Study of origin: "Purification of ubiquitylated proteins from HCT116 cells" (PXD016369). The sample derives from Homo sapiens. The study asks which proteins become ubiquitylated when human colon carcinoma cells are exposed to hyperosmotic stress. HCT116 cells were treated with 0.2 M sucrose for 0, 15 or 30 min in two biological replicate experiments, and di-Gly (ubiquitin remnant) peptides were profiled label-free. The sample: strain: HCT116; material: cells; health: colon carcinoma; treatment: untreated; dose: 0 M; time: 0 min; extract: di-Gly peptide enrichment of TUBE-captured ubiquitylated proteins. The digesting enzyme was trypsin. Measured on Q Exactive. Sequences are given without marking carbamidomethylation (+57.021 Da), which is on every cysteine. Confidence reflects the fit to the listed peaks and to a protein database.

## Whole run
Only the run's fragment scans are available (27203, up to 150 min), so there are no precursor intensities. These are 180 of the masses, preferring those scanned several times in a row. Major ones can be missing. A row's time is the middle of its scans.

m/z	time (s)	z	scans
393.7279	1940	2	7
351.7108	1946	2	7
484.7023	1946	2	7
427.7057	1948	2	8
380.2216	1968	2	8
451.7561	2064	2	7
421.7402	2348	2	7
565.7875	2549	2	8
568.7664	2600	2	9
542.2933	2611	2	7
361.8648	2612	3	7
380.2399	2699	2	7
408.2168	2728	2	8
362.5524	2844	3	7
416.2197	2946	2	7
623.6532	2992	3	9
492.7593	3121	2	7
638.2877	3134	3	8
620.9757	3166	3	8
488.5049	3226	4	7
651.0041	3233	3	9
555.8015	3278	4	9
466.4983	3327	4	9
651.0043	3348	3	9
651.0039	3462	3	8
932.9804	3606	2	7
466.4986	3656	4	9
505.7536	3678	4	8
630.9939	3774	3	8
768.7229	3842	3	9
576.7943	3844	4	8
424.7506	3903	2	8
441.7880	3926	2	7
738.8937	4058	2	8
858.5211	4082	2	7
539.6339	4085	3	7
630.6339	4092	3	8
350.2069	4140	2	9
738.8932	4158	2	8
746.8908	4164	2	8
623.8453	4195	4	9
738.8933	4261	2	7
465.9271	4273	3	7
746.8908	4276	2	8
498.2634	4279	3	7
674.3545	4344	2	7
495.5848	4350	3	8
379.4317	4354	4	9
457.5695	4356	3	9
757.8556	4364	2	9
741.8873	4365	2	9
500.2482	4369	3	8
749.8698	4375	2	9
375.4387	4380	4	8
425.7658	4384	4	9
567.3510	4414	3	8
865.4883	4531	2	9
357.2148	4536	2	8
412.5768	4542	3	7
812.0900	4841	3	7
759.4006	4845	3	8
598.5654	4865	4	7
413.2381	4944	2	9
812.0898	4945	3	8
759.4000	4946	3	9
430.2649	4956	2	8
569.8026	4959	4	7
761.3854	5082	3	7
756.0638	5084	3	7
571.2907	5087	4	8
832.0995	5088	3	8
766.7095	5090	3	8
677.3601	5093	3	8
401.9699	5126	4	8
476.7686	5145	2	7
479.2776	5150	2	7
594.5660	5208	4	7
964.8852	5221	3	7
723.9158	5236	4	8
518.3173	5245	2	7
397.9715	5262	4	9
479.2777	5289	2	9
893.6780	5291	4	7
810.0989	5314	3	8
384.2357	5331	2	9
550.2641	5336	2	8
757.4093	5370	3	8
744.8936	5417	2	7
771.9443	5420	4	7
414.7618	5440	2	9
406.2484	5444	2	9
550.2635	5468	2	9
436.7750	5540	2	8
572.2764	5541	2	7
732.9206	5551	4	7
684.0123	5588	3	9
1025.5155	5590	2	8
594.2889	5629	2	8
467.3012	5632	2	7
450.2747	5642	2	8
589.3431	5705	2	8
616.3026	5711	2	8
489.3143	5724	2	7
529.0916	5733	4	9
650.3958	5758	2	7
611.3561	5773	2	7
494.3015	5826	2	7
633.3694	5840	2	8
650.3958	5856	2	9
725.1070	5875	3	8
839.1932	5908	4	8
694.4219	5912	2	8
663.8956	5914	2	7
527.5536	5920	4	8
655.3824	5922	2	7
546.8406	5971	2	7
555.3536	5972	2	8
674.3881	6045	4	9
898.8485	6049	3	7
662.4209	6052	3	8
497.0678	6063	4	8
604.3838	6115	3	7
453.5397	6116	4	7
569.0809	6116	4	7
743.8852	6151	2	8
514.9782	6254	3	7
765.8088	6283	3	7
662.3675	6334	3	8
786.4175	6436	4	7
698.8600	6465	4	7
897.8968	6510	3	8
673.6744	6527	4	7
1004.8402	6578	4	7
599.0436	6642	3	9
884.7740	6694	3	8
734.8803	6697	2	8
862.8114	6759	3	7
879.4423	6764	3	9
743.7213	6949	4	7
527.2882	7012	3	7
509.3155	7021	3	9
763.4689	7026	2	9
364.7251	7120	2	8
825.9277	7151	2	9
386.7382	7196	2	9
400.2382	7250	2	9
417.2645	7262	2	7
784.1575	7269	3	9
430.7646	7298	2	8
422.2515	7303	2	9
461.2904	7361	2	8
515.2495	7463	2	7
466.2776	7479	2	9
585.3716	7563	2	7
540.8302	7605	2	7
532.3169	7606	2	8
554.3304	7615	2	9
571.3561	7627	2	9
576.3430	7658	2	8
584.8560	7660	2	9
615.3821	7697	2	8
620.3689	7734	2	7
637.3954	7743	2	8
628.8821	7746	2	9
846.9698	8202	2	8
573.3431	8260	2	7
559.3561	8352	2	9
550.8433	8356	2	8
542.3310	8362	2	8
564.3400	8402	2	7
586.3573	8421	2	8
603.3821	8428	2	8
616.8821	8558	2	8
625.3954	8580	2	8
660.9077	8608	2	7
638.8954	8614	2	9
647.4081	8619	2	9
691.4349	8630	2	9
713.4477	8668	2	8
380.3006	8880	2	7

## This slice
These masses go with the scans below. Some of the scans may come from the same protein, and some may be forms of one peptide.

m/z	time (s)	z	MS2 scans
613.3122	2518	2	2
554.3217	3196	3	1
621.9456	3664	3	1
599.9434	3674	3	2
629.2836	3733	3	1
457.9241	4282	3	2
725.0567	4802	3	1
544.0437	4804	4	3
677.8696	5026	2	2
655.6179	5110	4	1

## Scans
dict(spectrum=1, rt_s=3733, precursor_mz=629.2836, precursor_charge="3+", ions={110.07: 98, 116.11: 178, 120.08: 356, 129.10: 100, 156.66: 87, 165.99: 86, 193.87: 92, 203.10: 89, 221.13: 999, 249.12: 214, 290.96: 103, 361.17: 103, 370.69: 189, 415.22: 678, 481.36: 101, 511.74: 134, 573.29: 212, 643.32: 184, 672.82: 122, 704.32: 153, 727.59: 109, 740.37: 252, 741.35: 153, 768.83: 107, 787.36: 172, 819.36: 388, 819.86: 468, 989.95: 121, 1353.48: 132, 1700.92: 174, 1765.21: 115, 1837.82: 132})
Peak annotations:
imm(H): 110.07
imm(F): 120.08
a2: 221.13
b2: 249.12
y8^2: 573.29
y10^2: 704.32
y11^2: 768.83
y12-64^2: 787.36
y12^2: 819.36
y12^2+i: 819.86
Leading candidate: TFTEM[Oxidation]DSHEEK[GG]VFR
Probability: 0.90
Source protein: Coatomer subunit delta (ARCN1, P48444)

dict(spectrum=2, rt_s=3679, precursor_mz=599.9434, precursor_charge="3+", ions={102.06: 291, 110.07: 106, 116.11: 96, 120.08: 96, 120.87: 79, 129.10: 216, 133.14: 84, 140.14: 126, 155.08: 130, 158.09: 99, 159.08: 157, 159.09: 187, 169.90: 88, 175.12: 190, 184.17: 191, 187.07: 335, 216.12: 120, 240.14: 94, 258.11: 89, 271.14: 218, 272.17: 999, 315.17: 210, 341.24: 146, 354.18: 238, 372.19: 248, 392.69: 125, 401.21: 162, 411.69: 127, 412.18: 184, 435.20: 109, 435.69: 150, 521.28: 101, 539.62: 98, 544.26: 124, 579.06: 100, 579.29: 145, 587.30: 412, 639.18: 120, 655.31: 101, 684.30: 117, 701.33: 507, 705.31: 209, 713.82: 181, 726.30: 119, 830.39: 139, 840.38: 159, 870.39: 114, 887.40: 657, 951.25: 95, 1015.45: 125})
Peak annotations:
a1: 102.06
int. PG: 155.08
y1-17: 158.09
int. GE-28: 159.08
imm(W): 159.09
y1: 175.12
int. GE: 187.07
int. AGE: 258.11
y2: 272.17
b2-18: 354.18
b2: 372.19
y3: 401.21
b8-18^2: 411.69
b8-17^2: 412.18
y7-18^2: 435.20
y7-17^2: 435.69
b5-18: 579.29
y4: 587.30
y5-17: 684.30
y5: 701.33
y14-17^2: 705.31
y14^2: 713.82
y6: 830.39
b8: 840.38
y7: 887.40
y9: 1015.45
Leading candidate: EK[GG]PGAGEGAGENWEPR
Probability: 0.99
Source protein: Chondroitin sulfate synthase 2 (CHPF, Q8IZ52)

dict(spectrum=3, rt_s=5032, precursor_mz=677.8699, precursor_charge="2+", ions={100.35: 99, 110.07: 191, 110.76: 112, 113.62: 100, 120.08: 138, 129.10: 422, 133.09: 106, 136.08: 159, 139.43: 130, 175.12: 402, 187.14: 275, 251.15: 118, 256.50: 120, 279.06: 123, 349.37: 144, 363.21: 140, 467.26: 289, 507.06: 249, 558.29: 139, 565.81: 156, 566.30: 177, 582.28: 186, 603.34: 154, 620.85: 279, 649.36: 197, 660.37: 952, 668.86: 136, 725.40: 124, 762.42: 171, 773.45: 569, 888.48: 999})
Peak annotations:
y1: 175.12
b3: 467.26
y9^2: 565.81
y9^2+i: 566.30
b4: 582.28
y5: 603.34
y6: 660.37
p-18^2: 668.86
y7: 773.45
y8: 888.48
Leading candidate: [Gln->pyro-Glu]-QIK[GG]DLGSELVR
Probability: 0.99
Source protein: Hepatocyte growth factor receptor (MET, P08581)

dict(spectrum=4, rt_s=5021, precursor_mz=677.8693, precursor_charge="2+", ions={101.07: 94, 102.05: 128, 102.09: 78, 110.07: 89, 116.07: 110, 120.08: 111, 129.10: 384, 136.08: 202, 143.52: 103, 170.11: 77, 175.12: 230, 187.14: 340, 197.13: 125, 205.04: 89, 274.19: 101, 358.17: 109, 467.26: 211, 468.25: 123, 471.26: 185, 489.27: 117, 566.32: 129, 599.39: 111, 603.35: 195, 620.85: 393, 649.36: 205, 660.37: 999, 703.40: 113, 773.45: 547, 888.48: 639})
The same precursor as scan 3 and at about the same time. Shared peaks include scan 3's b3, y1, y5, y6, y7 and y8.
Peak annotations:
imm(Q): 101.07
imm(E): 102.05
y1: 175.12
a2: 197.13
y2: 274.19
int. K[GG]D: 358.17
b3: 467.26
int. IK[GG]D: 471.26
y5: 603.35
y6: 660.37
y7: 773.45
y8: 888.48
Leading candidate: [Gln->pyro-Glu]-QIK[GG]DLGSELVR
Probability: 0.99
Source protein: Hepatocyte growth factor receptor (MET, P08581)

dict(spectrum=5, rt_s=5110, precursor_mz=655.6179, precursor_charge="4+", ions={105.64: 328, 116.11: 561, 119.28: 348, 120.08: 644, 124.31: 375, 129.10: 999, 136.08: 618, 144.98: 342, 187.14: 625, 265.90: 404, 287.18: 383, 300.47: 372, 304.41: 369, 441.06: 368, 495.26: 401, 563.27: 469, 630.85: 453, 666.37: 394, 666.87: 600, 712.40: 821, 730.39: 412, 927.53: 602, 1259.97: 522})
Peak annotations:
imm(F): 120.08
imm(Y): 136.08
y12^2: 630.85
y13^2: 666.37
y13^2+i: 666.87
y7: 712.40
y14^2: 730.39
y9: 927.53
Leading candidate: STKKEVFNILQAAYVSKPGAQLAR
Probability: 0.60
Source protein: Hepatocyte growth factor receptor (MET, P08581), if the peptide is right

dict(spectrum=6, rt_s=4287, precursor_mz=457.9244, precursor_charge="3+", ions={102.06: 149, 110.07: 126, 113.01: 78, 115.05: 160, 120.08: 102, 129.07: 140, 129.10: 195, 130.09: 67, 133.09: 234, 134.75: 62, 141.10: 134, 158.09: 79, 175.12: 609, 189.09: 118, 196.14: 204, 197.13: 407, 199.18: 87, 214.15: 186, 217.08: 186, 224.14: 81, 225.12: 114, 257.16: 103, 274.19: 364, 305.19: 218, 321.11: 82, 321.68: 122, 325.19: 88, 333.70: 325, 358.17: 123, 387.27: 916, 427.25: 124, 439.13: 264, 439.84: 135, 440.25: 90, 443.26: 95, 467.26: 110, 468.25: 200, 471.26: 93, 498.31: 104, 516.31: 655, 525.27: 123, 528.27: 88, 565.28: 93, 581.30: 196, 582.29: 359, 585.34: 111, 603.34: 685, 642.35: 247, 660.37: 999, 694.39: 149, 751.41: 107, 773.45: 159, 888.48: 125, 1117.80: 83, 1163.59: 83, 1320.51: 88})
Compared with scan 3, the neutral mass is about 17.03 Da heavier. The peaks in common include that scan's y1, y5, y6, y7 and y8.
Peak annotations:
imm(E): 102.06
y1-17: 158.09
y1: 175.12
int. SE-28: 189.09
a2: 214.15
int. SE: 217.08
b2-18: 224.14
b2-17: 225.12
y2-17: 257.16
y2: 274.19
y6-18^2: 321.68
int. K[GG]D: 358.17
y3: 387.27
b3-17: 467.26
int. IK[GG]D: 471.26
y4-18: 498.31
y4: 516.31
int. K[GG]DLG: 528.27
b4-18: 581.30
b4-17: 582.29
y5-18: 585.34
y5: 603.34
y6-18: 642.35
y6: 660.37
b5-18: 694.39
b6-18: 751.41
y7: 773.45
y8: 888.48
Leading candidate: QIK[GG]DLGSELVR
Probability: 0.99
Source protein: Hepatocyte growth factor receptor (MET, P08581)

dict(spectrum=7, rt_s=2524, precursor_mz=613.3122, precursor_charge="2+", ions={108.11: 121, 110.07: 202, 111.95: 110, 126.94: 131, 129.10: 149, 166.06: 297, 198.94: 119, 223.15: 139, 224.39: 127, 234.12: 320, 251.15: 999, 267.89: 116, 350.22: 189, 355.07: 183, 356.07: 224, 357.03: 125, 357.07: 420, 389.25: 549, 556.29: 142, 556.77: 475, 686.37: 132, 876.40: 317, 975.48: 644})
Peak annotations:
imm(H): 110.07
y1-18: 129.10
a2: 223.15
b2: 251.15
b3: 350.22
y2: 389.25
y8^2: 556.77
y6: 876.40
y7: 975.48
Leading candidate: LHVENEDK[GG]K
Probability: 0.95
Source protein: Coatomer subunit delta (ARCN1, P48444)

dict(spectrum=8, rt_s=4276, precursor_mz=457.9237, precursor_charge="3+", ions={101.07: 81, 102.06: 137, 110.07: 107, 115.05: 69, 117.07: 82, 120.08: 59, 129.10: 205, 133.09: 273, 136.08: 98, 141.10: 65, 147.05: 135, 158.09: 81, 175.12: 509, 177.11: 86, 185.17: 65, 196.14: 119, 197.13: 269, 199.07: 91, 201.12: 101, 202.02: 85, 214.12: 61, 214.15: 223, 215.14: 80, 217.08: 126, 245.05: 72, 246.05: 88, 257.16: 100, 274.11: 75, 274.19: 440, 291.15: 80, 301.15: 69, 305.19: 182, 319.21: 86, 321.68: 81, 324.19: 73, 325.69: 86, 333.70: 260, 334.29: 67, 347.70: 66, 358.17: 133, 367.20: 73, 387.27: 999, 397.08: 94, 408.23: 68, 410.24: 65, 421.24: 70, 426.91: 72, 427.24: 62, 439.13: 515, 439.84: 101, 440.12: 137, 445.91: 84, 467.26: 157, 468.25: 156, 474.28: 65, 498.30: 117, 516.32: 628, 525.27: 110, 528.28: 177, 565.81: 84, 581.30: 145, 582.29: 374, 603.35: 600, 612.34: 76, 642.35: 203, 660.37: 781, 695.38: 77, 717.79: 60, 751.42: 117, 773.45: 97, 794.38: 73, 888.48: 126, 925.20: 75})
Same precursor as scan 6 and at about the same time. Shared peaks include that scan's y1, y2, y3, y4, y5, y6, y7 and y8.
Peak annotations:
a1: 101.07
imm(E): 102.06
y1-17: 158.09
y1: 175.12
int. SE-18: 199.07
a2: 214.15
int. SE: 217.08
y2-17: 257.16
int. GSE: 274.11
y2: 274.19
b4-18^2: 291.15
y6-18^2: 321.68
b5-18^2: 347.70
int. K[GG]D: 358.17
y3: 387.27
b3-17: 467.26
y4-18: 498.30
y4: 516.32
int. K[GG]DLG: 528.28
y9^2: 565.81
b4-18: 581.30
b4-17: 582.29
y5: 603.35
y6-18: 642.35
y6: 660.37
b5-17: 695.38
b6-18: 751.42
y7: 773.45
y8: 888.48
Leading candidate: QIK[GG]DLGSELVR
Probability: 0.99
Source protein: Hepatocyte growth factor receptor (MET, P08581)

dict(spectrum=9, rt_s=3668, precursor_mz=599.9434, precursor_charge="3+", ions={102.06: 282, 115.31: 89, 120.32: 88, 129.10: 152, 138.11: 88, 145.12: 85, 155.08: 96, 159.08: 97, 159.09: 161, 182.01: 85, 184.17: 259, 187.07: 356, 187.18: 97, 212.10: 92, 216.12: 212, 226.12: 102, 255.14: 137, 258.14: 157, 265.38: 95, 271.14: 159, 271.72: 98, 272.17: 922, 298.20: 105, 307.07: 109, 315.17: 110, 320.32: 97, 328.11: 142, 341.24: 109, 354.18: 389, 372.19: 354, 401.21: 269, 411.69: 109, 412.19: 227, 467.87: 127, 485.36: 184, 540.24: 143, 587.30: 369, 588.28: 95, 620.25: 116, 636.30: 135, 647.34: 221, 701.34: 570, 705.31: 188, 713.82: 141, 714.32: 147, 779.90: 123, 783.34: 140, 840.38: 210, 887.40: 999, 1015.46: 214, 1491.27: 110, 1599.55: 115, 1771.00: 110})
Same precursor as scan 2 and at about the same time. The peaks in common include that scan's b8, y2, y3, y4, y5, y7, y9 and y14^2.
Peak annotations:
a1: 102.06
int. PG: 155.08
int. GE-28: 159.08
imm(W): 159.09
int. GE: 187.07
b3-18^2: 226.12
y2-17: 255.14
y2: 272.17
b2-18: 354.18
b2: 372.19
y3: 401.21
b8-18^2: 411.69
b8-17^2: 412.19
b11-18^2: 540.24
y4: 587.30
b6-18: 636.30
y5: 701.34
y14-17^2: 705.31
y14^2: 713.82
y14^2+i: 714.32
b8: 840.38
y7: 887.40
y9: 1015.46
Leading candidate: EK[GG]PGAGEGAGENWEPR
Probability: 0.99
Source protein: Chondroitin sulfate synthase 2 (CHPF, Q8IZ52)

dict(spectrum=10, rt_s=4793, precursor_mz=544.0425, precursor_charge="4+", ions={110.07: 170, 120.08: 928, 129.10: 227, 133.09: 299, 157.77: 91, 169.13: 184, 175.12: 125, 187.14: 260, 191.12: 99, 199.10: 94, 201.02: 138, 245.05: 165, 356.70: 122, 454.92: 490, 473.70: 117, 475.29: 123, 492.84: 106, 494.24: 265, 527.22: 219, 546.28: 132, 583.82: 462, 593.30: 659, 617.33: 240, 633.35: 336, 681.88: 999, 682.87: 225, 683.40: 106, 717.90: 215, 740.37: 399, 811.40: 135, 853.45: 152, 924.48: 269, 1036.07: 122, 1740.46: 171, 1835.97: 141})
Peak annotations:
imm(H): 110.07
imm(F): 120.08
y1: 175.12
y11^3: 454.92
b5: 494.24
y4: 546.28
y9^2: 583.82
b6: 593.30
y5: 617.33
y10^2: 633.35
y11^2: 681.88
b7: 740.37
b8: 811.40
y7: 853.45
y8: 924.48
Leading candidate: VAHADVFAPVK[GG]AHVAELER
Probability: 0.99
Source protein: Chondroitin sulfate synthase 2 (CHPF, Q8IZ52)

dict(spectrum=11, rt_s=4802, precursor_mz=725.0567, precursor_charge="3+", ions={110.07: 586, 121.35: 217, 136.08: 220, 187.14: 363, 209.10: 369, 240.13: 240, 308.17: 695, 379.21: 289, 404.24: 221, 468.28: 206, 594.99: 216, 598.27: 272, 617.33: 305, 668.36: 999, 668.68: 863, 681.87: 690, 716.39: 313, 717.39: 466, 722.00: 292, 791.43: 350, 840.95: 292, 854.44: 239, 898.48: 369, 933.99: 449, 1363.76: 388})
Peak annotations:
imm(H): 110.07
b3: 308.17
b4: 379.21
y5: 617.33
y11^2: 681.87
y6: 716.39
y12^2: 717.39
Leading candidate: VAHADVFAPVK[GG]AHVAELER
Probability: 0.90
Source protein: Chondroitin sulfate synthase 2 (CHPF, Q8IZ52)

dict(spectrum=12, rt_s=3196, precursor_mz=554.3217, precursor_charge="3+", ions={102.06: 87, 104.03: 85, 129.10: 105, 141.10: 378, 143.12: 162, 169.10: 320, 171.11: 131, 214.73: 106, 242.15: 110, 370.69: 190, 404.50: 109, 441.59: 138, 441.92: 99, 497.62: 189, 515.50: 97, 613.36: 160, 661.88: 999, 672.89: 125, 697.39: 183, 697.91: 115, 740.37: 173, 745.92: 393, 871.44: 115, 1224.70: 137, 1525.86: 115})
Peak annotations:
y1-18: 129.10
int. AP-28: 141.10
a2: 143.12
int. AP: 169.10
b2: 171.11
y14^3: 497.62
y11^2: 613.36
y12^2: 661.88
y13^2: 697.39
y14^2: 745.92
Leading candidate: VAPAPARPSGPSK[GG]ALK
Probability: 0.80
Close rivals: VAPAPARPSGPSKALK[GG] (confidence 0.10)
Too few site-determining ions to place the modification firmly.
Source protein: Coatomer subunit delta (ARCN1, P48444)

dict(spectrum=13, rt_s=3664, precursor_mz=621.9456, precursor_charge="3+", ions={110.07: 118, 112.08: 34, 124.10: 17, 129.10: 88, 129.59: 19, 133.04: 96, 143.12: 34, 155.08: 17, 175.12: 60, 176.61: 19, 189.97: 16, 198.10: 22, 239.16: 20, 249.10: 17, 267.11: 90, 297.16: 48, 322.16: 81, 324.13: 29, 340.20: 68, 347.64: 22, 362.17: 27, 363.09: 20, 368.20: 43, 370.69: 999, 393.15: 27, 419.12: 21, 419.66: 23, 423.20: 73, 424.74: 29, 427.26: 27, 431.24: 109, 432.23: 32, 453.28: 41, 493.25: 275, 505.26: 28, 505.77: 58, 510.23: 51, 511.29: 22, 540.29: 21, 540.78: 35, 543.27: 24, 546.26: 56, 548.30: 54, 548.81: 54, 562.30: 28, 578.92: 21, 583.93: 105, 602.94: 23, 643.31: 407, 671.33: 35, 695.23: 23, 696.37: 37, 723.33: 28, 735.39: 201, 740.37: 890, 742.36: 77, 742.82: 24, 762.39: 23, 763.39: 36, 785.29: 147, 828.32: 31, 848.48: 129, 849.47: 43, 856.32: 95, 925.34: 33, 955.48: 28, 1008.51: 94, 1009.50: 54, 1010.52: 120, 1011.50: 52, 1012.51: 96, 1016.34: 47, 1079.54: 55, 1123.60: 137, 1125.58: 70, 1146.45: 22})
Peak annotations:
imm(H): 110.07
imm(C(cam)): 133.04
y1: 175.12
b2-18: 249.10
b2: 267.11
b3: 324.13
int. SCD: 363.09
y5^2: 368.20
b7^2: 393.15
b8-18^2: 419.66
b4: 423.20
y6^2: 424.74
y4: 493.25
b5: 510.23
y5: 735.39
b7: 785.29
y6: 848.48
b8: 856.32
y7: 1008.51
b9: 1016.34
y8: 1079.54
Leading candidate: HEGVSCDACLK[GG]GNFR
Probability: 0.99
Source protein: E3 ubiquitin-protein ligase KCMF1 (KCMF1, Q9P0J7)

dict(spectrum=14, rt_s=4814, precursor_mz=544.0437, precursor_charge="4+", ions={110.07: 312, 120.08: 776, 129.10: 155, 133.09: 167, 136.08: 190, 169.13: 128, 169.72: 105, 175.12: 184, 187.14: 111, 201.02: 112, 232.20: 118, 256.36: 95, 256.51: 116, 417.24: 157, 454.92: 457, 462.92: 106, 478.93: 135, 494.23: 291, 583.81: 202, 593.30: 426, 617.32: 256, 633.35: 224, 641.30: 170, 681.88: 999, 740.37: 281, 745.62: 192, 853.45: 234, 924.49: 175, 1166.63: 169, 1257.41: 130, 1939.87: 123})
Same precursor as scan 10 and at about the same time. Recurring here: scan 10's y1, y5, y7, y8, y9^2, y10^2, y11^2 and y11^3.
Peak annotations:
imm(H): 110.07
imm(F): 120.08
y1: 175.12
y3: 417.24
y11^3: 454.92
b5: 494.23
y9^2: 583.81
b6: 593.30
y5: 617.32
y10^2: 633.35
y11^2: 681.88
b7: 740.37
y7: 853.45
y8: 924.49
y9: 1166.63
Leading candidate: VAHADVFAPVK[GG]AHVAELER
Probability: 0.99
Source protein: Chondroitin sulfate synthase 2 (CHPF, Q8IZ52)

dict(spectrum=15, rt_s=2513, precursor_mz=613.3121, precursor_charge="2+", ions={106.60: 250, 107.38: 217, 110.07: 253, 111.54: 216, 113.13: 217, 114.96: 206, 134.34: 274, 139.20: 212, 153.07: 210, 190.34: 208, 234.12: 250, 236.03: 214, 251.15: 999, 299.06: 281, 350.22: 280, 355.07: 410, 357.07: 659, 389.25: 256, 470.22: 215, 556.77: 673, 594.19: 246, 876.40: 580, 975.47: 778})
Same precursor as scan 7 and at about the same time. The peaks in common include scan 7's b2, b3, y2, y6, y7 and y8^2.
Peak annotations:
imm(H): 110.07
b2: 251.15
b3: 350.22
y2: 389.25
y8^2: 556.77
y6: 876.40
y7: 975.47
Leading candidate: LHVENEDK[GG]K
Probability: 0.60
Close rivals: LHVENEDKK[GG] (confidence 0.35)
Too few site-determining ions to place the modification firmly.
Source protein: Coatomer subunit delta (ARCN1, P48444)

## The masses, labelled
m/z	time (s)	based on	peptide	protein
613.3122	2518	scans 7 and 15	LHVENEDK[GG]K	ARCN1
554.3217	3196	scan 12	VAPAPARPSGPSK[GG]ALK (site uncertain)	ARCN1
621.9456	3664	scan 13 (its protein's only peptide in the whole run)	HEGVSCDACLK[GG]GNFR	KCMF1 (rests on one peptide)
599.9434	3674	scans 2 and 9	EK[GG]PGAGEGAGENWEPR	CHPF
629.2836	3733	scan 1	TFTEM[Oxidation]DSHEEK[GG]VFR	ARCN1
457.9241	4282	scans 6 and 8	QIK[GG]DLGSELVR	MET
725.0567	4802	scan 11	VAHADVFAPVK[GG]AHVAELER	CHPF
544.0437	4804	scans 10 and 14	VAHADVFAPVK[GG]AHVAELER	CHPF
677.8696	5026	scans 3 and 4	[Gln->pyro-Glu]-QIK[GG]DLGSELVR	MET
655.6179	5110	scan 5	STKKEVFNILQAAYVSKPGAQLAR (uncertain)	MET, if the peptide is right

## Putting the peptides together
- Scans 1, 7, 12 and 15: 3 peptides of Coatomer subunit delta (ARCN1, P48444). These scans cover residues 132-145, 212-227 and 315-323 of its 511 residues.
- Scans 2, 9, 10, 11 and 14: 2 peptides of Chondroitin sulfate synthase 2 (CHPF, Q8IZ52). These scans cover residues 72-87 and 557-575 of its 775 residues.